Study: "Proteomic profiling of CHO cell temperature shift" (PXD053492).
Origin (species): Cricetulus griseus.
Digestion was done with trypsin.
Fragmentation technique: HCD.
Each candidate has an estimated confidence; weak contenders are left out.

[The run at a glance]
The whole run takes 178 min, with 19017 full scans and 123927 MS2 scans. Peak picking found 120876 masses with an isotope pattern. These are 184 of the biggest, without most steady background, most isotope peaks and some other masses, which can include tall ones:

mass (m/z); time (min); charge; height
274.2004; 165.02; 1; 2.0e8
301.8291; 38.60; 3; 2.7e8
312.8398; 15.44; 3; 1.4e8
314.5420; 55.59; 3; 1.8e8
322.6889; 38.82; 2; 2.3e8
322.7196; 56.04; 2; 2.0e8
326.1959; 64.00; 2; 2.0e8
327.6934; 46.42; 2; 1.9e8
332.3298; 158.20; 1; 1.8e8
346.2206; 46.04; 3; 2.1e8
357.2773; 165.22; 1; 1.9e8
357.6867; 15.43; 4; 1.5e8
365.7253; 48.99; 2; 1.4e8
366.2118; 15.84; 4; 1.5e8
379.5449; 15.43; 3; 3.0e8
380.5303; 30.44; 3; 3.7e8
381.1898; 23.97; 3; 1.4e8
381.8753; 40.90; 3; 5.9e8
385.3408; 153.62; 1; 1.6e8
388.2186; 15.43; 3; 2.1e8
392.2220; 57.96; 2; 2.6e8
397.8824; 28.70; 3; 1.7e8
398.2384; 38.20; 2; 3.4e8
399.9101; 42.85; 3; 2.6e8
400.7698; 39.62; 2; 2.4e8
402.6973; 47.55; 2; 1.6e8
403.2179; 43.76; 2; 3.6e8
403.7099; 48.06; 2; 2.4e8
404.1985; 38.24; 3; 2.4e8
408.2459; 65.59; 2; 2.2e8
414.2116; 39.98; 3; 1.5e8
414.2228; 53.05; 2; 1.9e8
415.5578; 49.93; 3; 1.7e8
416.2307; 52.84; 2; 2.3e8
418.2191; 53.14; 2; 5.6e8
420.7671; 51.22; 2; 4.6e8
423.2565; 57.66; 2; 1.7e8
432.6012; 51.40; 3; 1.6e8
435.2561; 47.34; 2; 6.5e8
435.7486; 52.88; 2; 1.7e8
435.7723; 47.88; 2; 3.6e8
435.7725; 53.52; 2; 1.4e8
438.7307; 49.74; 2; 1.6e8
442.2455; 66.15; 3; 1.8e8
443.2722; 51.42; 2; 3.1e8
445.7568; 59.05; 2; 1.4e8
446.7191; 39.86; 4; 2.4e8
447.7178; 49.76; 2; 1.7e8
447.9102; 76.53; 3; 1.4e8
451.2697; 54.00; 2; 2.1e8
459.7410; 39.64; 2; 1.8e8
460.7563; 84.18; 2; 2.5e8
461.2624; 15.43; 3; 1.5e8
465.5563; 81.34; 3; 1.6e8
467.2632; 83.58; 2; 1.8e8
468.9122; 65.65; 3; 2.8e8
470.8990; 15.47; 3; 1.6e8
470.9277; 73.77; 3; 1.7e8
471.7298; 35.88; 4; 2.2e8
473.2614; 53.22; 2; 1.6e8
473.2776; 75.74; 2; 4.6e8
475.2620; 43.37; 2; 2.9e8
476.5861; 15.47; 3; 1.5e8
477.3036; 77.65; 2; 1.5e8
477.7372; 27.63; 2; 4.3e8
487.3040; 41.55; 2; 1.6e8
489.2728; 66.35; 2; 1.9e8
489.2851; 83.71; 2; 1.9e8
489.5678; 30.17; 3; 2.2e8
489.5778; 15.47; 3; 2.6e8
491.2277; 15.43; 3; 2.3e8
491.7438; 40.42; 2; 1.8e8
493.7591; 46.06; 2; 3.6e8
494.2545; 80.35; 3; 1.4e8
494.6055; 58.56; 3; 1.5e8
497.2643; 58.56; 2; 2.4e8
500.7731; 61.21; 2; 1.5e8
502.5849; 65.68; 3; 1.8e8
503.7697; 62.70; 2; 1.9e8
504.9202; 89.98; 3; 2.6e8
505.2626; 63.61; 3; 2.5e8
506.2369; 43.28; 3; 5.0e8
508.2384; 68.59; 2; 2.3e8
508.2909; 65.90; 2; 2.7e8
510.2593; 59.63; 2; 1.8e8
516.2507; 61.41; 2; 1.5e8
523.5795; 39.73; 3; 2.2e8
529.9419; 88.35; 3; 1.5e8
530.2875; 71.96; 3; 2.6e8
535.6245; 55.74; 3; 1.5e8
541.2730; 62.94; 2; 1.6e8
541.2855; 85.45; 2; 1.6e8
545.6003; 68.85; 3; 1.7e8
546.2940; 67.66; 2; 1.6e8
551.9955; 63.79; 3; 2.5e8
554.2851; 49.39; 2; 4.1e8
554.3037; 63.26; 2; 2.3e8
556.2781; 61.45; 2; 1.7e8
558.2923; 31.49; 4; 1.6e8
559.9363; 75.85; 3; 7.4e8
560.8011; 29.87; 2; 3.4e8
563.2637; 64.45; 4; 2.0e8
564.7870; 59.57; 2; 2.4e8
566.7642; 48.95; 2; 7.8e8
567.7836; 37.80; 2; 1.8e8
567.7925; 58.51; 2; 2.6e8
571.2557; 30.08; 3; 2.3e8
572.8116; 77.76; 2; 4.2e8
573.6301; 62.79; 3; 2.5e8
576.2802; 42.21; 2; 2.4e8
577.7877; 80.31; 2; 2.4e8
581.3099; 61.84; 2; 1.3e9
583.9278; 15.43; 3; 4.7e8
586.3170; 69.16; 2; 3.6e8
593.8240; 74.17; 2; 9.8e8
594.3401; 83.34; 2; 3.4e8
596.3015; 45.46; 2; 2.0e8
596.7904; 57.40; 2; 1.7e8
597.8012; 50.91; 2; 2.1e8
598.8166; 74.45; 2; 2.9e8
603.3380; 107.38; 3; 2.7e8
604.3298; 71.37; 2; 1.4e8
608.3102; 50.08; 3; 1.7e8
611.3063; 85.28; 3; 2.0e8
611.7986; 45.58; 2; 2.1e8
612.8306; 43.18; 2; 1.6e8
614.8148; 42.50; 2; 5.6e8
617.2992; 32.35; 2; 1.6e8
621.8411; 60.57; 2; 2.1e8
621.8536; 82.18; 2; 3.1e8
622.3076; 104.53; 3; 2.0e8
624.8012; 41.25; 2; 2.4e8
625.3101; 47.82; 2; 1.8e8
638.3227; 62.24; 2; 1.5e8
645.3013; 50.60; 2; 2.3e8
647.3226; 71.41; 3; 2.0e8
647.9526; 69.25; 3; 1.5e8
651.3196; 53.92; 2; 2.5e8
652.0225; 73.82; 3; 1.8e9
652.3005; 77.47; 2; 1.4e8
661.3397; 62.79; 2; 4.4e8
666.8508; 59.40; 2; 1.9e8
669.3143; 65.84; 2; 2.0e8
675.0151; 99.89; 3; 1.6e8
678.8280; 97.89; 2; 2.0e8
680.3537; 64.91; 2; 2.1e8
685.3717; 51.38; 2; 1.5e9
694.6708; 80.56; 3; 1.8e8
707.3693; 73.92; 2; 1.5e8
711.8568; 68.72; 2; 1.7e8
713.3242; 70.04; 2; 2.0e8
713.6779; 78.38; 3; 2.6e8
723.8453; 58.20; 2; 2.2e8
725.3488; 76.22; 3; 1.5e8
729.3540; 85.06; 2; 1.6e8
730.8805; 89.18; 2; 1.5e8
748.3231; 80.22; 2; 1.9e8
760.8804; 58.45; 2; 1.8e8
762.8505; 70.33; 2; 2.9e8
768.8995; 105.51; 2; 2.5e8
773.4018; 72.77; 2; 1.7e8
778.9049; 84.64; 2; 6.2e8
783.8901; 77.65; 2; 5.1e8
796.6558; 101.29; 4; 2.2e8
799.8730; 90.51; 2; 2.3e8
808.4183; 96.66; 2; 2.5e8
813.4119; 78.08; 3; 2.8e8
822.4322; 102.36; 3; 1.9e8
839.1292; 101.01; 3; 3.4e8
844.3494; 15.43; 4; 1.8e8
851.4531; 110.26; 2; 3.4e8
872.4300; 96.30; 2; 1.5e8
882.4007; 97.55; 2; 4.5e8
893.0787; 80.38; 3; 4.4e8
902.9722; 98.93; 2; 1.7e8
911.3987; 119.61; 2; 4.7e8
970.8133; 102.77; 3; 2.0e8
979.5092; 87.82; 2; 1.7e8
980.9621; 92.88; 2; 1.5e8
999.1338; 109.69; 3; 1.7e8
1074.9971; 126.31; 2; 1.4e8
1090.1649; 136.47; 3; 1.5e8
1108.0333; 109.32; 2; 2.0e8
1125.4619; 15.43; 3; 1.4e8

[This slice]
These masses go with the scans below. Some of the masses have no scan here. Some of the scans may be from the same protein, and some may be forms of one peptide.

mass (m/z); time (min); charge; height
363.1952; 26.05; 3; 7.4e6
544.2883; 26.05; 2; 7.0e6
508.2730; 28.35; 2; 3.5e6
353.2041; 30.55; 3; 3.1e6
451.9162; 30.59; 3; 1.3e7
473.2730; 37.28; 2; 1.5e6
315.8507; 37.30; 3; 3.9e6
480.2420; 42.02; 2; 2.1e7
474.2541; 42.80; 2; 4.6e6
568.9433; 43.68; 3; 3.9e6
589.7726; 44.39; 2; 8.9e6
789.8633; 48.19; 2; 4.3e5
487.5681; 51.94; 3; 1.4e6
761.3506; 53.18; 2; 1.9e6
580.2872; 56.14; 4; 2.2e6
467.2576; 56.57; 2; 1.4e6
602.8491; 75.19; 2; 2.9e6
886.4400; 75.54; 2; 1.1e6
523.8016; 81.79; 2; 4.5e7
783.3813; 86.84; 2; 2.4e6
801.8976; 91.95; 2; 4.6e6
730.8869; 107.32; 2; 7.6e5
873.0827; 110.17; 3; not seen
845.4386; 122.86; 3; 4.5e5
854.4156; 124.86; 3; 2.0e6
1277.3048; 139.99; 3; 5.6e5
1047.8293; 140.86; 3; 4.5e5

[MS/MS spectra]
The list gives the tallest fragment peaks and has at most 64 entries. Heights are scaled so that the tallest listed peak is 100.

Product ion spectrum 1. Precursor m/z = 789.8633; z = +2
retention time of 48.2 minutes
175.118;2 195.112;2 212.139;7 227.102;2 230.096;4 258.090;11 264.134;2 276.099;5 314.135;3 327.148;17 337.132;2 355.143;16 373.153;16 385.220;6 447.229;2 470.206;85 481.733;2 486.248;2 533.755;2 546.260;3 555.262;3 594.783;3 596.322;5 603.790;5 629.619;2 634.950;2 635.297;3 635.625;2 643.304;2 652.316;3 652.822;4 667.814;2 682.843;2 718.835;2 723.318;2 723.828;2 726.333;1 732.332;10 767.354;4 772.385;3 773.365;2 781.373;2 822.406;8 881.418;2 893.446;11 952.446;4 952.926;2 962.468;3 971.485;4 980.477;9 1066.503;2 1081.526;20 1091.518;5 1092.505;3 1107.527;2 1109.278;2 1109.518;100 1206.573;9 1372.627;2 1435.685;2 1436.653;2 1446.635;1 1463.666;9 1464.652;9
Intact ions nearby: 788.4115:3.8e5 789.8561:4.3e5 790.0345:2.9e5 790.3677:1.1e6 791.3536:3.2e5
What each peak is:
* 195.11 = int PP
* 227.10 = int PE
* 258.09 = y2-H2O
* 276.10 = y2
* 314.14 = int SEP
* 355.14 = y3-H2O
* 373.15 = y3
* 385.22 = b3
* 447.23 = b8++
* 470.21 = y4
* 481.73 = b9-H2O++
* 546.26 = b10-H2O++
* 555.26 = b10++
* 594.78 = b11-H2O++
* 603.79 = b11++
* 652.32 = b12++
* 652.82 = b12++ iso1
* 732.33 = b13++
* 822.41 = b7
* 893.45 = b8
* 962.47 = b9-H2O
* 980.48 = b9
* 1081.53 = a10
* 1091.52 = b10-H2O
* 1109.52 = b10
* 1206.57 = b11
* 1446.64 = b13-NH3
* 1463.67 = b13
ID: VERPNPEASEPPC[Carbamidomethyl]P [very high, 99%]
Protein: ATPase family AAA domain-containing protein 3A (LOC100772005, G3I432)

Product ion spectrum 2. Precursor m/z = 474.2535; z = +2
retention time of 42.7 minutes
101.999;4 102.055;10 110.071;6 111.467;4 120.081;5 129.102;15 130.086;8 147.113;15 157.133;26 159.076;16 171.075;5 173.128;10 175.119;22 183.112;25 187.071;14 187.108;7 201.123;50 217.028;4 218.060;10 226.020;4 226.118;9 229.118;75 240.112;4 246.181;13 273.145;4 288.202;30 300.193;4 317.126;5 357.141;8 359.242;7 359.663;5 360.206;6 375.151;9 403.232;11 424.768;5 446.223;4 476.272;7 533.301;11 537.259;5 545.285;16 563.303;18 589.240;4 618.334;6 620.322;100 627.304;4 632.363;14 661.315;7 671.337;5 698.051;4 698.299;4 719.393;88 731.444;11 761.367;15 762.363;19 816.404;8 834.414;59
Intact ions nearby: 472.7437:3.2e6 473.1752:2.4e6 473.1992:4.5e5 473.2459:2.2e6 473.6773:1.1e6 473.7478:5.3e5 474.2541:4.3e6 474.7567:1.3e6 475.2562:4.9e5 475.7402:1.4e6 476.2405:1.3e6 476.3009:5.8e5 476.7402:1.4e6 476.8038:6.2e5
What each peak is:
* 102.06 = Imm-E
* 129.10 = y1-H2O
* 130.09 = y1-NH3
* 147.11 = y1
* 201.12 = a2
* 229.12 = b2
* 246.18 = y2
* 300.19 = a3
* 375.15 = int GSTE
* 476.27 = y4
* 563.30 = y5
* 620.32 = y6
* 719.39 = y7
* 816.40 = y8-H2O
* 834.41 = y8
ID: LDVGSTEVK [very high, 99%]
Protein: B-cell receptor-associated protein (Bcap31, G3HSX3)

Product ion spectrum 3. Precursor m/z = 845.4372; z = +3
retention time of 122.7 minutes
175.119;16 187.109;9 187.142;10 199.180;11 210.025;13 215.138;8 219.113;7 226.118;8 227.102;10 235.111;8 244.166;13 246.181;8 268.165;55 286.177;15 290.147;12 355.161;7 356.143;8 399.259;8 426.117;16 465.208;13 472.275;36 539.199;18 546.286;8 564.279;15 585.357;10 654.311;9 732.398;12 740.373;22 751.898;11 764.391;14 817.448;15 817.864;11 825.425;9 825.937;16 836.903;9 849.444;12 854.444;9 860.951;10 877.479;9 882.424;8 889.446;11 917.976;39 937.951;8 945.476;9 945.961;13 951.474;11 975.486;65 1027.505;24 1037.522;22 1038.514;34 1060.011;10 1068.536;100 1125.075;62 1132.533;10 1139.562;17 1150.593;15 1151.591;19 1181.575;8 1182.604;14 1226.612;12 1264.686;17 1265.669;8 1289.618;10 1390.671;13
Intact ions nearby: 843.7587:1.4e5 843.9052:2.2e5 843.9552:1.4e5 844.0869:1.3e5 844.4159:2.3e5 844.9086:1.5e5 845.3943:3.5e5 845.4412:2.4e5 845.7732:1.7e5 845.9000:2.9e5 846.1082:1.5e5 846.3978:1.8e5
What each peak is:
* 175.12 = y1
* 268.17 = b3-H2O
* 286.18 = b3
* 399.26 = b4
* 751.90 = y13++
* 817.45 = y7
* 825.43 = y14++
* 860.95 = y15++
* 917.98 = y16++
* 975.49 = y17++
* 1060.01 = y18-NH3++
* 1068.54 = y18++
* 1125.08 = y19++
ID: ATILWDNAFSEVDRVPFVVAER [high, 90%]
Protein: Signal transducer and activator of transcription (Stat6, A0A061IQD6)
Likely co-fragmented peptide: TTDFSDFLSIVGC[Carbamidomethyl]TK [z=2] - y4 465.21, y5 564.28, y7 764.39, y8 877.48, y11 1226.61

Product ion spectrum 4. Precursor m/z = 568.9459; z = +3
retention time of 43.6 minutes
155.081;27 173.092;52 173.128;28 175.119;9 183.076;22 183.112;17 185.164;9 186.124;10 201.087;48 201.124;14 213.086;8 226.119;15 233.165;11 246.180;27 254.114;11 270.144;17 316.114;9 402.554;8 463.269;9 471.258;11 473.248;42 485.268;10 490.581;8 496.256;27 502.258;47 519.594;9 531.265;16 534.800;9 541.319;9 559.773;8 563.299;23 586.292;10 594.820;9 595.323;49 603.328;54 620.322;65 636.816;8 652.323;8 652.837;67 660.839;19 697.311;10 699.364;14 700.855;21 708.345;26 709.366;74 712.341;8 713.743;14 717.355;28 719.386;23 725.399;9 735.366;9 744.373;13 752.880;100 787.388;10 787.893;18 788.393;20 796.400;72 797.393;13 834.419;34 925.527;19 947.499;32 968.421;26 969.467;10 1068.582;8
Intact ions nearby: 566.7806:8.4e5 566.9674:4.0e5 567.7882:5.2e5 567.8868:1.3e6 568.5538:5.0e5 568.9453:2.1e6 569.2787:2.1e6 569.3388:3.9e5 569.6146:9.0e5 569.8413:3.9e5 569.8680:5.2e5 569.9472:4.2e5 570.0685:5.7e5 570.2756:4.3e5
Relative to scan 2, this peptide measures about 757.32 Da heavier. Recurring here: scan 2's y2, y5, y6, y7 and y8.
What each peak is:
* 173.09 = a2
* 183.08 = b2-H2O
* 186.12 = int GK
* 201.09 = b2
* 246.18 = y2
* 254.11 = b3-H2O
* 316.11 = int AED
* 563.30 = y5
* 595.32 = y12++
* 620.32 = y6
* 652.84 = y13++
* 708.35 = y14-H2O++
* 717.36 = y14++
* 719.39 = y7
* 752.88 = y15++
* 788.39 = y16++
* 834.42 = y8
* 947.50 = y9
* 968.42 = b10-H2O
ID: EAAEDGGKLDVGSTEVK [very high, 99%]
Protein: B-cell receptor-associated protein (Bcap31, G3HSX3)

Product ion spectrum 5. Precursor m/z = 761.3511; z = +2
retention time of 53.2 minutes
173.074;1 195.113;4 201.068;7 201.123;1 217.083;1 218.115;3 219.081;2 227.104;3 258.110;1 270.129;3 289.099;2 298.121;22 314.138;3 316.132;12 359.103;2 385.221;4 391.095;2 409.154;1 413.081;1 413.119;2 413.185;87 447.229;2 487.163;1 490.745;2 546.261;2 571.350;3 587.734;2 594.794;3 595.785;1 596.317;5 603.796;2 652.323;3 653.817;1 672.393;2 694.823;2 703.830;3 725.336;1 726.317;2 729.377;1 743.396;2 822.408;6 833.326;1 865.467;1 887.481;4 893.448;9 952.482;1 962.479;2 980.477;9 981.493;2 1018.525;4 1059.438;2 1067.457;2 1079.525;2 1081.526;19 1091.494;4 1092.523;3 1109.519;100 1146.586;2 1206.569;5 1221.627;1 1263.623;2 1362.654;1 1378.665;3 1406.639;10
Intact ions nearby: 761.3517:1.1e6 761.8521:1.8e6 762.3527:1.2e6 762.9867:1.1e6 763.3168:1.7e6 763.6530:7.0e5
Against scan 1, the neutral mass is about 57.02 Da lighter. Shared peaks include that scan's b7, b8, b8++, b9, b10, b11, b11++ and b12++. Moved by the same mass, divided by the ion's charge: scan 1's b13 to 1406.64, b13++ to 703.83, y2 to 219.08, y3 to 316.13, y4 to 413.19.
What each peak is:
* 195.11 = int PP
* 201.07 = y2-H2O
* 201.12 = a2
* 217.08 = int SE
* 219.08 = y2
* 227.10 = int PE
* 298.12 = y3-H2O
* 314.14 = int SEP
* 316.13 = y3
* 385.22 = b3
* 413.19 = y4
* 447.23 = b8++
* 490.75 = b9++
* 546.26 = b10-H2O++
* 594.79 = b11-H2O++
* 596.32 = b5
* 603.80 = b11++
* 652.32 = b12++
* 694.82 = b13-H2O++
* 703.83 = b13++
* 822.41 = b7
* 893.45 = b8
* 952.48 = a9
* 962.48 = b9-H2O
* 980.48 = b9
* 1081.53 = a10
* 1091.49 = b10-H2O
* 1109.52 = b10
* 1206.57 = b11
* 1406.64 = b13
ID: VERPNPEASEPPCP [very high, 99%]
Protein: ATPase family AAA domain-containing protein 3A (LOC100772005, G3I432)

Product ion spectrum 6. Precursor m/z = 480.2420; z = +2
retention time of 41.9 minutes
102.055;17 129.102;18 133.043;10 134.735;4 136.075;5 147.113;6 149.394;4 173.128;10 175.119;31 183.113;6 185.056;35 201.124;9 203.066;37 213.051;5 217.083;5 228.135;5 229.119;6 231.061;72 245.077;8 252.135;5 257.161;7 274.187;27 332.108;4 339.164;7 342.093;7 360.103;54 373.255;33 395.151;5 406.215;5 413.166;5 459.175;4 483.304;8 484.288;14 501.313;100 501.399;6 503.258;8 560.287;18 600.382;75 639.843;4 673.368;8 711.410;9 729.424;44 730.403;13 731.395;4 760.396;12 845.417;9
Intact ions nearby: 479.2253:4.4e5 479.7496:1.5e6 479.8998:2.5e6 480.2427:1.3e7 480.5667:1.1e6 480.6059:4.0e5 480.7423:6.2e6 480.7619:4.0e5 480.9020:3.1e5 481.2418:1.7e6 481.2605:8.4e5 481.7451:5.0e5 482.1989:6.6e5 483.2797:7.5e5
What each peak is:
* 102.06 = Imm-E
* 175.12 = y1
* 201.12 = int EV-CO
* 203.07 = a2
* 213.05 = b2-H2O
* 217.08 = int DE-CO
* 228.14 = int VQ
* 229.12 = int EV
* 231.06 = b2
* 245.08 = int DE
* 257.16 = y2-NH3
* 274.19 = y2
* 332.11 = a3
* 342.09 = b3-H2O
* 360.10 = b3
* 373.26 = y3
* 459.18 = b4
* 483.30 = y4-H2O
* 484.29 = y4-NH3
* 501.31 = y4
* 600.38 = y5
* 711.41 = y6-H2O
* 729.42 = y6
ID: DDEVQVVR [very high, 99%]
Protein: Large ribosomal subunit protein uL24 (Rpl26, A0A3L7GMJ6)

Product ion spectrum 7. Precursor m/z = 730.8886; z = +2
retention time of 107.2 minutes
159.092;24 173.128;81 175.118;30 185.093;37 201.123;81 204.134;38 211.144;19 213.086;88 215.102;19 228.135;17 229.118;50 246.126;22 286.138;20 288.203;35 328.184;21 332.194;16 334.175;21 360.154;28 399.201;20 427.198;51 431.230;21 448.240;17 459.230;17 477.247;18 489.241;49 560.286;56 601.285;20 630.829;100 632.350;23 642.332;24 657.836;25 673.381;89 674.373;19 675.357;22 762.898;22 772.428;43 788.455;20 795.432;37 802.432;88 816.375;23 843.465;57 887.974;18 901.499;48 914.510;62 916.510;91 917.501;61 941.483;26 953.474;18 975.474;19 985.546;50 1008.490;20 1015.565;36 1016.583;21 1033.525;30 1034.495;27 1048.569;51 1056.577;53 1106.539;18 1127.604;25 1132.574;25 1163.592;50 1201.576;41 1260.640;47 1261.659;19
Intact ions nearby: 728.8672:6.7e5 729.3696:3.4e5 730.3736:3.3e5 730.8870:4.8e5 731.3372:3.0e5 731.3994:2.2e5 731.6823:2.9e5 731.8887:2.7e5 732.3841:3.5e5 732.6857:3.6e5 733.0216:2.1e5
What each peak is:
* 175.12 = y1
* 334.18 = b3
* 489.24 = y5
* 560.29 = y6
* 772.43 = y8
* 843.47 = y9
* 901.50 = b10
* 914.51 = y10
* 985.55 = y11
* 1056.58 = y12
* 1127.60 = y13
ID: GLYAAAAAVLAGAEGR [high, 90%]
Protein: 28S rRNA (cytosine-C(5))-methyltransferase (Nsun5, A0A8C2LKC7)

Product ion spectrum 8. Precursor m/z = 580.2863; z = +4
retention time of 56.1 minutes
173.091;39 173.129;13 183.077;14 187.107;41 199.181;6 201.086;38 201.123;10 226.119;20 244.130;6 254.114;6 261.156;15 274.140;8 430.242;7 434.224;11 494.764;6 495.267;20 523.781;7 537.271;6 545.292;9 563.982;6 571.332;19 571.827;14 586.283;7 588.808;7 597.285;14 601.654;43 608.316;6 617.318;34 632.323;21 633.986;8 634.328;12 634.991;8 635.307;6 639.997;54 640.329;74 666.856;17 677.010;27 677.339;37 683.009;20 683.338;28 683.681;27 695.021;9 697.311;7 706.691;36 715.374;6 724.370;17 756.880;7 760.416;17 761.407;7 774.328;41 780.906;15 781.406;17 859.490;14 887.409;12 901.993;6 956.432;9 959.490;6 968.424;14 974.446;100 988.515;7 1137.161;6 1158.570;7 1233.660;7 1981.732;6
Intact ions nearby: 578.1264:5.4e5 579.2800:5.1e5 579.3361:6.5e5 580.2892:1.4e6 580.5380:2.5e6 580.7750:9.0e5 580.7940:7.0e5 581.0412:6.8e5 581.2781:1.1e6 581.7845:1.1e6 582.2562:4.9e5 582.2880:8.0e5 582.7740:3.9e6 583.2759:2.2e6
Compared with scan 4, this peptide measures about 613.30 Da heavier. The peaks in common include scan 4's b2. Moved by the same mass, divided by the ion's charge: scan 4's y2 to 859.49 (y7 here), y12++ to 901.99 (y17++ here), y13++ to 959.49 (y18++ here).
What each peak is:
* 173.09 = a2
* 183.08 = b2-H2O
* 201.09 = b2
* 244.13 = a3
* 254.11 = b3-H2O
* 261.16 = y2
* 430.24 = y7++
* 494.76 = y8++
* 545.29 = y9++
* 588.81 = y10++
* 601.65 = y17+++
* 608.32 = y11-H2O++
* 617.32 = y11++
* 632.32 = y5
* 640.00 = y18+++
* 640.33 = y18+++ iso1
* 666.86 = y12++
* 683.01 = y19+++
* 683.34 = y19+++ iso1
* 706.69 = y20+++
* 715.37 = y13-H2O++
* 724.37 = y13++
* 760.42 = y6
* 780.91 = y14++
* 781.41 = y14++ iso1
* 859.49 = y7
* 901.99 = y17++
* 959.49 = y18++
* 968.42 = b10-H2O
* 988.52 = y8
ID: EAAEDGGKLDVGSTEVKLEENK [very high, 99%]
Protein: B-cell receptor-associated protein (Bcap31, G3HSX3)

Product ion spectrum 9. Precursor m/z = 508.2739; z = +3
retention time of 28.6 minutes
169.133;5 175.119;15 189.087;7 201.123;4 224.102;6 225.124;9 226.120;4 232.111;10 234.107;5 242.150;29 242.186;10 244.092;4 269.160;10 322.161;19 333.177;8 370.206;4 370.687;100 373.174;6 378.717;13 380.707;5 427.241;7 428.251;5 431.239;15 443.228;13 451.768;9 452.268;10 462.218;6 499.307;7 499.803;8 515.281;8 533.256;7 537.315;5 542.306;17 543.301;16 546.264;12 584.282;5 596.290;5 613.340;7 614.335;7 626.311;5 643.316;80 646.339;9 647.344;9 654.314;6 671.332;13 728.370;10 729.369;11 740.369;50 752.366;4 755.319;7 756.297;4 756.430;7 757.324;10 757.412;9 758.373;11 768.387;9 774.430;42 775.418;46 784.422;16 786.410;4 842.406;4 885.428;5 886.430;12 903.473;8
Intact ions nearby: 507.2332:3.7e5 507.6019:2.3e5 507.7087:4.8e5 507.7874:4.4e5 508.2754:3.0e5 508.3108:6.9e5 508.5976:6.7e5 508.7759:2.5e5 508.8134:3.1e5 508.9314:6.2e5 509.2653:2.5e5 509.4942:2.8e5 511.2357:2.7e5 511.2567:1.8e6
What each peak is:
* 175.12 = y1
* 225.12 = b2-NH3
* 242.15 = b2
* 244.09 = int QD
* 322.16 = y5++
* 370.69 = y6++
* 431.24 = y3
* 546.26 = y4
* 643.32 = y5
* 740.37 = y6
ID: IQDKQGIPPDQQR [high, 90%]
Protein: Polyubiquitin (P62976)
Likely co-fragmented peptide: IQQIAEGEK [z=2] - y3 333.18, b3 370.21, y4 462.22, y5 533.26, y6 646.34

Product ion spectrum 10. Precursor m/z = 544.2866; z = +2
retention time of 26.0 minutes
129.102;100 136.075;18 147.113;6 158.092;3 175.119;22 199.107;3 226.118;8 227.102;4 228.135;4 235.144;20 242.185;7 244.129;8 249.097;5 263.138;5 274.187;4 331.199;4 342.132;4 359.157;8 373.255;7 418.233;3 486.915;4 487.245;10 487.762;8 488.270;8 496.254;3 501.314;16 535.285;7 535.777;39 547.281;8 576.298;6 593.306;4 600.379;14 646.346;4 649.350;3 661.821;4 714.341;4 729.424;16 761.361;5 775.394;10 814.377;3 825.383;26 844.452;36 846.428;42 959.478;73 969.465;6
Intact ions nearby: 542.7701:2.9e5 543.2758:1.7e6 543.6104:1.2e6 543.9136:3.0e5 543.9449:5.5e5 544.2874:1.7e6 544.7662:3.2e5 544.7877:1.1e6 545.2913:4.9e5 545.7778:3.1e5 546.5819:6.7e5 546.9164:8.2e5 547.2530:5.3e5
Relative to scan 6, this peptide measures about 128.09 Da heavier. The peaks in common include that scan's y1, y2, y3, y4, y5 and y6. Moved by the same mass: that scan's b2 to 359.16 (b3 here).
What each peak is:
* 158.09 = y1-NH3
* 175.12 = y1
* 226.12 = b2-H2O
* 227.10 = b2-NH3
* 228.14 = int VQ
* 244.13 = b2
* 274.19 = y2
* 342.13 = b3-NH3
* 359.16 = b3
* 373.26 = y3
* 501.31 = y4
* 535.29 = precursor-H2O++
* 535.78 = precursor-NH3++
* 600.38 = y5
* 729.42 = y6
* 844.45 = y7
* 959.48 = y8
ID: KDDEVQVVR [very high, 99%]
Protein: Large ribosomal subunit protein uL24 (Rpl26, A0A3L7GMJ6)

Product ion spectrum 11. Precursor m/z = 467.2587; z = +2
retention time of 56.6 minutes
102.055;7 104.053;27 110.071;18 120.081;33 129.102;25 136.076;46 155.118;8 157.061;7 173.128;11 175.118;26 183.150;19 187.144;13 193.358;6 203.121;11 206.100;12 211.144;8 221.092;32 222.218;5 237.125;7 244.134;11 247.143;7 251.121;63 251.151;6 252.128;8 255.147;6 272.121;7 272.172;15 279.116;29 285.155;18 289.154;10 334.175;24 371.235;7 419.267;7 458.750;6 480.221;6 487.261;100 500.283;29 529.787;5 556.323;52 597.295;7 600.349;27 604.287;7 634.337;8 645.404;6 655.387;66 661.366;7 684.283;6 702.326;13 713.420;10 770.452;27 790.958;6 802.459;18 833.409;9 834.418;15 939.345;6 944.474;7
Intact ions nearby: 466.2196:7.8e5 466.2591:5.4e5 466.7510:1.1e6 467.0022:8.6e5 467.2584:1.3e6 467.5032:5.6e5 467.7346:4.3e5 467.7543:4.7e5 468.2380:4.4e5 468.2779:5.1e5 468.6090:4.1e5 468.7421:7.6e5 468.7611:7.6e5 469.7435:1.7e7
What each peak is:
* 136.08 = Imm-Y
* 175.12 = y1
* 221.09 = b2
* 244.13 = y4++
* 334.18 = b3
* 458.75 = precursor-NH3++
* 487.26 = y4
* 600.35 = y5
* 713.42 = y6
* 770.45 = y7
ID: YGLLPSQR [very high, 99%]
Protein: Threonylcarbamoyl-AMP synthase (A0A8C2M5K8)

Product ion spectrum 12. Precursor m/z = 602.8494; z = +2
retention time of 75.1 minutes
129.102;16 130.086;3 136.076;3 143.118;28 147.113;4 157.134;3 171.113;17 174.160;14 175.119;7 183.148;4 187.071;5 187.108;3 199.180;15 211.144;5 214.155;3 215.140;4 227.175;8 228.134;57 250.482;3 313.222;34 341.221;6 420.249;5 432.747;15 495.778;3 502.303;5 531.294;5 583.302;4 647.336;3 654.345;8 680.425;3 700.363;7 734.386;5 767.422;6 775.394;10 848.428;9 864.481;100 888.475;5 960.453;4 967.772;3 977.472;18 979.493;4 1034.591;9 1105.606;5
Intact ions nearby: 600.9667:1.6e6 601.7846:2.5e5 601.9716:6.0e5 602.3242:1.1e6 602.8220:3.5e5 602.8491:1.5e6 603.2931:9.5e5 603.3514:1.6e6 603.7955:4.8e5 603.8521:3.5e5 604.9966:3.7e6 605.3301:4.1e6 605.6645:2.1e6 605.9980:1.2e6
What each peak is:
* 129.10 = y1-H2O
* 130.09 = y1-NH3
* 136.08 = Imm-Y
* 143.12 = a2
* 147.11 = y1
* 171.11 = b2
* 183.15 = int IP-CO
* 187.11 = int SV
* 211.14 = int IP
* 228.13 = b3
* 313.22 = a4
* 341.22 = b4
* 420.25 = y4
* 432.75 = y8++
* 583.30 = y5
* 654.35 = y6
* 767.42 = y7
* 864.48 = y8
* 1034.59 = y10
* 1105.61 = y11
ID: VAGIPLAYSSVK [very high, 99%]
Protein: ADP-ribosylhydrolase ARH3 (Adprs, A0A8C2N2N6)

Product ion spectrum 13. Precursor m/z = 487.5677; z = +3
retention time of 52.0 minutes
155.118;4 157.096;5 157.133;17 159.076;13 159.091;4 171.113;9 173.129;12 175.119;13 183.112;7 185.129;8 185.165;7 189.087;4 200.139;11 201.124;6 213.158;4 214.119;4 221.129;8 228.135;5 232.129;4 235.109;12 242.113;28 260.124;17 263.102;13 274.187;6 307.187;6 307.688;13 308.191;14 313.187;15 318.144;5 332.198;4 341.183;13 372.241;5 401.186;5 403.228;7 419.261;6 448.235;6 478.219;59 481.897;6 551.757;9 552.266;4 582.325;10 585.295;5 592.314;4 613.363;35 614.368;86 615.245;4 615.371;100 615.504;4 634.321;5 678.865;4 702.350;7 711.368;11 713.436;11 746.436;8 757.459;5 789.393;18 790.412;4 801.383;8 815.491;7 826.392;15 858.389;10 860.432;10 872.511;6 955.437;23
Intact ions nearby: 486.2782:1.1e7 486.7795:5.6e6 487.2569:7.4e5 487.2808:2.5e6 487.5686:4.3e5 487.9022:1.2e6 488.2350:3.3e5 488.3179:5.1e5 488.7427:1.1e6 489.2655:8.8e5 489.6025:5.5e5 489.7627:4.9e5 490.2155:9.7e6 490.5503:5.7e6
What each peak is:
* 171.11 = b2
* 175.12 = y1
* 242.11 = int PGS
* 341.18 = b4-H2O
* 401.19 = y6++
* 448.24 = y3
* 478.22 = y8++
* 481.90 = precursor-NH3+++
* 551.76 = y9++
* 585.30 = y4
* 702.35 = y12++
* 801.38 = y6
* 858.39 = y7
* 955.44 = y8
ID: GLSTFPGSEHC[Carbamidomethyl]LR [very high, 99%]
Protein: 28S rRNA (cytosine-C(5))-methyltransferase (Nsun5, A0A8C2LKC7)

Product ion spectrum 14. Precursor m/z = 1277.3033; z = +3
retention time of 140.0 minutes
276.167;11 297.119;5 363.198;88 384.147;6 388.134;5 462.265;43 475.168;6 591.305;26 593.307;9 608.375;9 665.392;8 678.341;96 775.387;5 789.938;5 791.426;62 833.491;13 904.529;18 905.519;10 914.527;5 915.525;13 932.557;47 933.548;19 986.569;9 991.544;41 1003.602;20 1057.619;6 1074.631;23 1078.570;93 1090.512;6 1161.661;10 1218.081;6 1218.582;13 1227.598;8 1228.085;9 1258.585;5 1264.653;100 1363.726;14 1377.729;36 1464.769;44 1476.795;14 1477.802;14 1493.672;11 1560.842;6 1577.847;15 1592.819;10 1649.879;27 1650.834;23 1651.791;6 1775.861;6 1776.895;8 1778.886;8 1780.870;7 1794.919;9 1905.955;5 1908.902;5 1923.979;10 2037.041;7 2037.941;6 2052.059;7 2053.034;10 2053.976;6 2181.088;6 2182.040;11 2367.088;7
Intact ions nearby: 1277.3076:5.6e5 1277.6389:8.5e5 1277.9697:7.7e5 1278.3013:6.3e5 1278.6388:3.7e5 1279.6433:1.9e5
What each peak is:
* 276.17 = y2
* 363.20 = y3
* 388.13 = int EEE
* 462.27 = y4
* 475.17 = int SEEE
* 591.31 = y5
* 608.38 = b6
* 665.39 = b7
* 678.34 = y6
* 791.43 = y7
* 833.49 = b9
* 915.53 = b10-NH3
* 932.56 = b10
* 986.57 = b11-NH3
* 991.54 = y9
* 1003.60 = b11
* 1057.62 = b12-NH3
* 1074.63 = b12
* 1078.57 = y10
* 1161.66 = b13
* 1264.65 = y11
* 1363.73 = b15
* 1377.73 = y12
* 1464.77 = y13
* 1476.80 = b16
* 1477.80 = b16 iso1
* 1560.84 = b17-NH3
* 1577.85 = b17
* 1592.82 = y14
* 1776.90 = b19-NH3
* 1778.89 = y16
* 1905.96 = b20-NH3
* 2181.09 = b22
ID: LLLGPNGPAVAASSDLTSEEEEGQSLWSSILSEVSTR [very high, 99%]
Protein: Dynein light intermediate chain (I79_005807, G3H656)

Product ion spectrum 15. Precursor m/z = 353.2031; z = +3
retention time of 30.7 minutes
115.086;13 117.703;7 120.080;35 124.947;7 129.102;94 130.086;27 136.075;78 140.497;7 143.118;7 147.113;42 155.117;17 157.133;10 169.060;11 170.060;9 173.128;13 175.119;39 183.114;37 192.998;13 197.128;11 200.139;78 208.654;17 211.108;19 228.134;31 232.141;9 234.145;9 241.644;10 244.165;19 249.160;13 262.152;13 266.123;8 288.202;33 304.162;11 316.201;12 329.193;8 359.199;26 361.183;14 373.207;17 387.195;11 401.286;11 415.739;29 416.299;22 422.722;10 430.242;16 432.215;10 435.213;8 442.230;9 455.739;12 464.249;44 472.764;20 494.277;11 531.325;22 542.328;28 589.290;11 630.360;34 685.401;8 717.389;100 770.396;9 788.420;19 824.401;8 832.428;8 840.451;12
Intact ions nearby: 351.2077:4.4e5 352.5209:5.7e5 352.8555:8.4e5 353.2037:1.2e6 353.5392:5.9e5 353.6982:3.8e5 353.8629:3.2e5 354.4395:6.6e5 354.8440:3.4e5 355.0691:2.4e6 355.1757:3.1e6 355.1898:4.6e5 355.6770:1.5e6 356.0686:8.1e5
What each peak is:
* 129.10 = y1-H2O
* 130.09 = y1-NH3
* 147.11 = y1
* 200.14 = a2
* 211.11 = b2-NH3
* 228.13 = b2
* 359.20 = y6++
* 373.21 = y3
* 415.74 = y7++
* 464.25 = y8-NH3++
* 472.76 = y8++
* 630.36 = y5
* 685.40 = b6
* 717.39 = y6
ID: LNLSTRPEK [very high, 99%]
Protein: threonine--tRNA ligase (Tars1, G3HIQ0)

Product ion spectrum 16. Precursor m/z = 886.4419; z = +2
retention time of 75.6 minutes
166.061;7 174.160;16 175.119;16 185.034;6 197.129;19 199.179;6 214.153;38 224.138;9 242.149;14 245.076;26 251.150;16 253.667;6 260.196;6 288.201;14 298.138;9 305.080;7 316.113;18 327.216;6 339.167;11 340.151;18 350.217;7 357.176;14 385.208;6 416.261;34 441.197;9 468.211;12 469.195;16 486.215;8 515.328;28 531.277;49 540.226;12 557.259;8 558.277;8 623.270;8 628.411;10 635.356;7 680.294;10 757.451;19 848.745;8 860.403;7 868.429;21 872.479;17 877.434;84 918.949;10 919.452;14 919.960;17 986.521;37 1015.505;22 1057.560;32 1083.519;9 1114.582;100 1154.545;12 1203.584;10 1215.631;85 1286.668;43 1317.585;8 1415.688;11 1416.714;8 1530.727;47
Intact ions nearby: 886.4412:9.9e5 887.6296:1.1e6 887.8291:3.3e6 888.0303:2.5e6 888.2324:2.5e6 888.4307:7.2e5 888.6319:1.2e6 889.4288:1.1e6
What each peak is:
* 175.12 = y1
* 214.15 = a2
* 224.14 = b2-H2O
* 242.15 = b2
* 245.08 = int DE
* 288.20 = y2
* 316.11 = int DEA
* 339.17 = b3-H2O
* 340.15 = b3-NH3
* 357.18 = b3
* 416.26 = y3
* 468.21 = b4-H2O
* 469.20 = b4-NH3
* 486.22 = b4
* 515.33 = y4
* 540.23 = b5-NH3
* 557.26 = b5
* 628.41 = y5
* 757.45 = y6
* 872.48 = y7
* 877.43 = precursor-H2O++
* 986.52 = y8
* 1057.56 = y9
* 1114.58 = y10
* 1215.63 = y11
* 1286.67 = y12
* 1415.69 = y13
* 1530.73 = y14
ID: QLDEATGANDEIVQLR [very high, 99%]
Protein: Citron Rho-interacting kinase (Cit, A0A9J7FVR6)

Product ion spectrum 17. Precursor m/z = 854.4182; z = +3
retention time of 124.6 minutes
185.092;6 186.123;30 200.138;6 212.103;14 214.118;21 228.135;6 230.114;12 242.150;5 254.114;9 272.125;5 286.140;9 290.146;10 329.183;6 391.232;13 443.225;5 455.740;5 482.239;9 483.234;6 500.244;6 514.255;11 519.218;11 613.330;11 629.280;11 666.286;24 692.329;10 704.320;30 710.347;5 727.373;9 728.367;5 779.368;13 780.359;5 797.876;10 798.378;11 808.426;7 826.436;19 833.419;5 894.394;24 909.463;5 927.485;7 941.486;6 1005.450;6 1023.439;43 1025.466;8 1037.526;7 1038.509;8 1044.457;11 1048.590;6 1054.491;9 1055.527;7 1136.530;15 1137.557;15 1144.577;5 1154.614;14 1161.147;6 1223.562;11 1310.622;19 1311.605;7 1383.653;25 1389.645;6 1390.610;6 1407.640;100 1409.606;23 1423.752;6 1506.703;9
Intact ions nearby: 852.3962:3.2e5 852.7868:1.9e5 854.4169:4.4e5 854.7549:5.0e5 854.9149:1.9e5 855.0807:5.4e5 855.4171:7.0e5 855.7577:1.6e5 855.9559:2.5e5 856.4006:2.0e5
What each peak is:
* 185.09 = int PS
* 186.12 = a2
* 200.14 = int LN-CO
* 212.10 = int TQ-H2O
* 214.12 = b2
* 228.14 = int LN
* 230.11 = int TQ
* 254.11 = int PSS-H2O
* 272.13 = int PSS
* 290.15 = y2
* 329.18 = int VTQ
* 443.23 = int NVTQ
* 482.24 = b5-H2O
* 500.24 = b5
* 519.22 = y4
* 613.33 = b6
* 629.28 = int PSSIED
* 666.29 = y5
* 704.32 = y12++
* 710.35 = b7-NH3
* 727.37 = b7
* 779.37 = y6
* 808.43 = b8-H2O
* 826.44 = b8
* 894.39 = y7
* 927.49 = b9
* 1023.44 = y8
* 1037.53 = b10-H2O
* 1038.51 = b10-NH3
* 1136.53 = y9
* 1154.61 = b11
* 1223.56 = y10
* 1390.61 = y12-NH3
* 1407.64 = y12
* 1506.70 = y13
ID: NVNTALNVTQVPSSIEDIFNDDR [very high, 99%]
Protein: Dynein light intermediate chain (I79_005807, G3H656)

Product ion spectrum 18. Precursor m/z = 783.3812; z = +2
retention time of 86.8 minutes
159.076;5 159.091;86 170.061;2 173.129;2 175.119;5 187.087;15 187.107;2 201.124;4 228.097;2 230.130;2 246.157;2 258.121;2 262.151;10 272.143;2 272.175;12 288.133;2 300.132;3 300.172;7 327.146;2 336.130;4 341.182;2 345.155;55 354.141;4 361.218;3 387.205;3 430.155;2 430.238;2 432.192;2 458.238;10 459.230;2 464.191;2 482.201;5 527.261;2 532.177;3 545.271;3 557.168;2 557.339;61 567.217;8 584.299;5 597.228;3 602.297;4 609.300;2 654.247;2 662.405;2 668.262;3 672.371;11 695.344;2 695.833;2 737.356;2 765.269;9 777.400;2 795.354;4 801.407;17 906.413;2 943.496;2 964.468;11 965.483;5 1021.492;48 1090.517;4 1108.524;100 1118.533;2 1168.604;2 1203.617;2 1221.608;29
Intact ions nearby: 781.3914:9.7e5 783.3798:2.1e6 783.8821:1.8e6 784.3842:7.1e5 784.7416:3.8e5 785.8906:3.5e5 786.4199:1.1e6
What each peak is:
* 159.08 = b2
* 159.09 = Imm-W
* 173.13 = int LS-CO
* 175.12 = y1
* 187.11 = int VS
* 201.12 = int LS
* 230.13 = int AW-CO
* 258.12 = int AW
* 262.15 = y2
* 272.18 = int WL-CO
* 300.17 = int WL
* 327.15 = b3-H2O
* 345.16 = b3
* 361.22 = y3
* 387.21 = int WLS
* 458.24 = b4
* 527.26 = b5-H2O
* 545.27 = b5
* 557.34 = y5
* 602.30 = b6
* 672.37 = y6
* 695.34 = y12-H2O++
* 695.83 = y12-NH3++
* 801.41 = y7
* 964.47 = y8
* 1021.49 = y9
* 1090.52 = y10-H2O
* 1108.52 = y10
* 1221.61 = y11
ID: SAWLSGYEDPVVSR [very high, 99%]
Protein: Prolyl 4-hydroxylase subunit alpha-1 (P4ha1, A0A8C2QE13)

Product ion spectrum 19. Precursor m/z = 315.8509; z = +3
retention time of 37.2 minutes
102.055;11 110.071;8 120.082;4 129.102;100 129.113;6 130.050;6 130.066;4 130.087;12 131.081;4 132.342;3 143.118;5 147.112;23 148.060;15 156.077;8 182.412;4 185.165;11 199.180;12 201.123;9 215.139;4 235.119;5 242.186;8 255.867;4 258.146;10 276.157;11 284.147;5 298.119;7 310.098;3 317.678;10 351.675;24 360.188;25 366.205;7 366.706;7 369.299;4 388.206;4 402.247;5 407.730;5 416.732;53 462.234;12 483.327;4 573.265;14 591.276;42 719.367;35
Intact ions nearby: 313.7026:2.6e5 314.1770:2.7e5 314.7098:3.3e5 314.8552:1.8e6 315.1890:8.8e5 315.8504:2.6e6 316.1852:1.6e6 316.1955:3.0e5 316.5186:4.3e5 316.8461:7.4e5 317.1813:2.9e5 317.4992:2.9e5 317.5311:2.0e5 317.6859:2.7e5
What each peak is:
* 102.06 = Imm-E
* 129.10 = y1-H2O
* 130.07 = y2-NH3++
* 130.09 = y1-NH3
* 147.11 = y1
* 199.18 = a2
* 242.19 = int LK
* 258.15 = y2-H2O
* 276.16 = y2
* 351.68 = y5-NH3++
* 360.19 = y5++
* 407.73 = y6-H2O++
* 416.73 = y6++
* 462.23 = y3
* 573.27 = y4-H2O
* 591.28 = y4
* 719.37 = y5
ID: LLKEWEK [very high, 99%]
Protein: threonine--tRNA ligase (Tars1, G3HIQ0)

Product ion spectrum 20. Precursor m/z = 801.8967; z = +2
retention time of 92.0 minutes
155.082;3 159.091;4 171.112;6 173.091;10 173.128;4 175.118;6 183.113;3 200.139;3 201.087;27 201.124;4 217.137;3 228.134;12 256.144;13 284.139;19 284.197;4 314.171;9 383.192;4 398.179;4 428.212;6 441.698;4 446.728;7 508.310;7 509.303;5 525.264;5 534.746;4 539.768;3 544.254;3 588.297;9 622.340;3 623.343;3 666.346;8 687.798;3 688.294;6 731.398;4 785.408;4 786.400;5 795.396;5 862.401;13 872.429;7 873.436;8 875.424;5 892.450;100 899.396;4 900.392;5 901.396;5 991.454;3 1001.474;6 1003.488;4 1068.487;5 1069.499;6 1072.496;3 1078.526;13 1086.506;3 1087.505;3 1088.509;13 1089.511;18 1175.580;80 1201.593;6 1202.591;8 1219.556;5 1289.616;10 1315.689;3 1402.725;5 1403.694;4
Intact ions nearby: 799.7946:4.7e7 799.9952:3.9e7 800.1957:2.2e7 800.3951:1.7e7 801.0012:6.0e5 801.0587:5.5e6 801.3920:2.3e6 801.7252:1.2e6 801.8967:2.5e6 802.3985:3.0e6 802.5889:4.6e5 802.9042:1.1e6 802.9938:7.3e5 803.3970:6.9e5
What each peak is:
* 159.09 = Imm-W
* 173.09 = a2
* 175.12 = y1
* 200.14 = int LN-CO
* 201.09 = b2
* 228.13 = int LN
* 256.14 = int PW-CO
* 284.14 = int PW
* 314.17 = b3
* 398.18 = int NPW
* 428.21 = b4
* 446.73 = y7++
* 525.26 = b5
* 539.77 = y8++
* 588.30 = y9++
* 795.40 = y6
* 875.42 = y7-NH3
* 892.45 = y7
* 1078.53 = y8
* 1175.58 = y9
* 1289.62 = y10
ID: AELNPWPEYINTR [very high, 99%]
Protein: threonine--tRNA ligase (Tars1, G3HIQ0)
Likely co-fragmented peptide: TPEQC[Carbamidomethyl]PSVVSLLSESYNPHVR [z=3] - y5 622.34, y7 872.43, y8 1001.47, y9 1088.51, y10 1201.59

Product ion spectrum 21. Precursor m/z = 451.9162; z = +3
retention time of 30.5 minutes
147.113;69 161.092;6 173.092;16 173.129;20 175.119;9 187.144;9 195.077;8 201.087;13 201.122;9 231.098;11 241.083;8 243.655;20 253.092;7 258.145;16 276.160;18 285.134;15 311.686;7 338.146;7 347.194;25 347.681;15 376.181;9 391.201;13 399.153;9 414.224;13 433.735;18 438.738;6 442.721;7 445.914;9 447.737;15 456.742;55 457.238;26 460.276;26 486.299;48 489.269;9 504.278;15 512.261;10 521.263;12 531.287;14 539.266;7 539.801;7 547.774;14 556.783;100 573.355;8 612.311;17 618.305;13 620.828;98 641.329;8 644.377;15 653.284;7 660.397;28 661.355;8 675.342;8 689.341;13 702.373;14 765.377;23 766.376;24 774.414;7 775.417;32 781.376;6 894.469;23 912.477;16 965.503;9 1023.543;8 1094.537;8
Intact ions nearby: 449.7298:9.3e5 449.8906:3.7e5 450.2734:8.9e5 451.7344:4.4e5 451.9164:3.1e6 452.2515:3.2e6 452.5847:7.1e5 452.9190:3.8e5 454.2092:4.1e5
What each peak is:
* 147.11 = y1
* 173.09 = int AE-CO
* 173.13 = int SL-CO
* 201.09 = int AE
* 201.12 = int SL
* 253.09 = int HD
* 258.15 = y2-H2O
* 276.16 = y2
* 338.15 = int AEH
* 347.19 = y3
* 347.68 = b6++
* 391.20 = b7++
* 414.22 = y11+++
* 438.74 = b8-H2O++
* 445.91 = precursor-H2O+++
* 447.74 = b8++
* 456.74 = y8++
* 460.28 = y4
* 504.28 = b9++
* 512.26 = y9-H2O++
* 521.26 = y9++
* 531.29 = b10-NH3++
* 539.80 = b10++
* 547.77 = y10-H2O++
* 556.78 = y10++
* 573.36 = y5
* 612.31 = y11-NH3++
* 620.83 = y11++
* 660.40 = y6
* 775.42 = y7
* 781.38 = b7
* 894.47 = b8
* 912.48 = y8
* 1094.54 = y10-H2O
ID: LKAEHDSLLAEK [very high, 99%]
Protein: threonine--tRNA ligase (Tars1, G3HIQ0)

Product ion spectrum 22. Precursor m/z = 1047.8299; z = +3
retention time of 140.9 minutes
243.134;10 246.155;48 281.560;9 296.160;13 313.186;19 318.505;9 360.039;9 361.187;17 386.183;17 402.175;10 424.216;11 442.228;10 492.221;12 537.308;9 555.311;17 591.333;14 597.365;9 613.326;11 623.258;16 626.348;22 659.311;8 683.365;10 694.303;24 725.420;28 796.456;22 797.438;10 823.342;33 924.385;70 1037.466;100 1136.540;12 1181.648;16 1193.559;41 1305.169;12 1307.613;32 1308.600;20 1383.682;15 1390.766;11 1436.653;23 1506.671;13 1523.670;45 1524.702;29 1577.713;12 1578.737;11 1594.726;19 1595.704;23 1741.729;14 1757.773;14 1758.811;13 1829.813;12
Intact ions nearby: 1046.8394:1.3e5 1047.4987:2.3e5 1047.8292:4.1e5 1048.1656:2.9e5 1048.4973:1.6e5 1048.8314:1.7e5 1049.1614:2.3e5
What each peak is:
* 243.13 = b2
* 246.16 = y2
* 296.16 = b3-H2O
* 313.19 = int IAQ
* 361.19 = y3
* 386.18 = int AWQ
* 424.22 = b4-H2O
* 442.23 = b4
* 492.22 = y4
* 537.31 = b5-H2O
* 555.31 = b5
* 623.26 = y5
* 626.35 = b6
* 694.30 = y6
* 725.42 = b7
* 796.46 = b8
* 823.34 = y7
* 924.39 = y8
* 1037.47 = y9
* 1136.54 = y10
* 1181.65 = b11
* 1193.56 = y11
* 1307.61 = y12
* 1383.68 = b13
* 1436.65 = y13
* 1506.67 = y14-NH3
* 1523.67 = y14
* 1577.71 = y15-NH3
* 1594.73 = y15
* 1757.77 = y16
ID: EIAQLAVAWQAMAYASENGVLTEAMMDAR picked at isotope +1 [very high, 98%]
Protein: ATPase family AAA domain-containing protein 3A (LOC100772005, G3I432)

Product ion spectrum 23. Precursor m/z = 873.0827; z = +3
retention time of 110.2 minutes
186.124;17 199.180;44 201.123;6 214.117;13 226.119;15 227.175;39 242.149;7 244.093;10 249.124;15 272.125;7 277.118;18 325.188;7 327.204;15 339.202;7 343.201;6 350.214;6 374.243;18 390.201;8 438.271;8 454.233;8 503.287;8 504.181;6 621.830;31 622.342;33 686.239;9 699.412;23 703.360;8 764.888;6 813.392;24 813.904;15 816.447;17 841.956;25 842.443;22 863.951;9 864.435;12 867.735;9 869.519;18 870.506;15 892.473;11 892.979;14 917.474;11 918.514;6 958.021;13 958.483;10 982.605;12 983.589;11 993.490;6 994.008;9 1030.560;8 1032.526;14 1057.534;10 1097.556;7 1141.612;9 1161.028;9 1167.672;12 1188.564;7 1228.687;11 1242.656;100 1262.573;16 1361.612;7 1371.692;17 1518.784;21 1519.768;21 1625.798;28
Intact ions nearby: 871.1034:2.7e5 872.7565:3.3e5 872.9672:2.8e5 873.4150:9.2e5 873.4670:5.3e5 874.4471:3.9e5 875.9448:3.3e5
What each peak is:
* 244.09 = b2
* 350.21 = y6++
* 504.18 = b4
* 686.24 = b6-NH3
* 699.41 = y6
* 841.96 = y16++
* 869.52 = y8
* 892.47 = y17++
* 892.98 = y17++ iso1
* 982.61 = y9
* 1057.53 = y20++
* 1167.67 = y11
ID: QDMEQAMTPSEMANALGLPALKDR [high, 90%]
Protein: ADP-ribosylation factor-like protein 1 (Arl1, A0A8C2LS51)
Likely co-fragmented peptide: LIFEPDLTLEEVQAK [z=2] - b2 227.18, b3 374.24, b4 503.29, y6 703.36, y7 816.45, y11 1242.66, y12 1371.69

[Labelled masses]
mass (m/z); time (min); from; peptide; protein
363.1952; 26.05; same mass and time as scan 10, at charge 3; KDDEVQVVR; Rpl26
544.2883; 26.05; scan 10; KDDEVQVVR; Rpl26
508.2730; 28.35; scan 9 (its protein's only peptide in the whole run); IQDKQGIPPDQQR; Polyubiquitin (P62976) (rests on one peptide)
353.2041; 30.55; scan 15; LNLSTRPEK; Tars1
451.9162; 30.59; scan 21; LKAEHDSLLAEK; Tars1
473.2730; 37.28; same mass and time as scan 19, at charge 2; LLKEWEK; Tars1
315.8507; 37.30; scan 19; LLKEWEK; Tars1
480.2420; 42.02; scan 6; DDEVQVVR; Rpl26
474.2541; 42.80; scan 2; LDVGSTEVK; Bcap31
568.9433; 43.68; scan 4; EAAEDGGKLDVGSTEVK; Bcap31
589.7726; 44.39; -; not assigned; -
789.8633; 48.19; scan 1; VERPNPEASEPPC[Carbamidomethyl]P; ATPase family AAA domain-containing protein 3A (G3I432)
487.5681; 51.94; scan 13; GLSTFPGSEHC[Carbamidomethyl]LR; Nsun5
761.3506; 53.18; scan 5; VERPNPEASEPPCP; ATPase family AAA domain-containing protein 3A (G3I432)
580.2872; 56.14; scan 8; EAAEDGGKLDVGSTEVKLEENK; Bcap31
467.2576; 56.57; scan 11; YGLLPSQR; Threonylcarbamoyl-AMP synthase (A0A8C2M5K8)
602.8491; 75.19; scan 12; VAGIPLAYSSVK; Adprs
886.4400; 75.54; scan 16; QLDEATGANDEIVQLR; Cit
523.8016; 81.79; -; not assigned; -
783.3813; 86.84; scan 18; SAWLSGYEDPVVSR; P4ha1
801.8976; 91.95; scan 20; AELNPWPEYINTR; Tars1
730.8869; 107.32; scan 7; GLYAAAAAVLAGAEGR; Nsun5
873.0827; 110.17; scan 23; QDMEQAMTPSEMANALGLPALKDR; Arl1
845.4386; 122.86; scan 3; ATILWDNAFSEVDRVPFVVAER; Stat6
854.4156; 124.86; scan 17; NVNTALNVTQVPSSIEDIFNDDR; Dynein light intermediate chain (G3H656)
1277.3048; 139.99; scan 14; LLLGPNGPAVAASSDLTSEEEEGQSLWSSILSEVSTR; Dynein light intermediate chain (G3H656)
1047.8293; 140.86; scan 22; EIAQLAVAWQAMAYASENGVLTEAMMDAR picked at isotope +1; ATPase family AAA domain-containing protein 3A (G3I432)

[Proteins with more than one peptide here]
- Scans 1, 5 and 22: 2 peptides of ATPase family AAA domain-containing protein 3A (LOC100772005, G3I432). These scans cover residues 529-557 and 574-587 of its 587 residues.
- Scans 2, 4 and 8: 3 peptides of B-cell receptor-associated protein (Bcap31, G3HSX3). These scans cover residues 160-181 of its 245 residues.
- Scans 6 and 10: 2 peptides of Large ribosomal subunit protein uL24 (Rpl26, A0A3L7GMJ6). These scans cover residues 51-59 of its 145 residues.
- Scans 7 and 13: 2 peptides of 28S rRNA (cytosine-C(5))-methyltransferase (Nsun5, A0A8C2LKC7). These scans cover residues 2-17 and 394-406 of its 465 residues.
- Scans 14 and 17: 2 peptides of Dynein light intermediate chain (I79_005807, G3H656). These scans cover residues 61-83 and 164-200 of its 619 residues.
- Scans 15, 19, 20 and 21: 4 peptides of threonine--tRNA ligase (Tars1, G3HIQ0). These scans cover residues 44-56, 63-74, 306-312 and 495-503 of its 722 residues.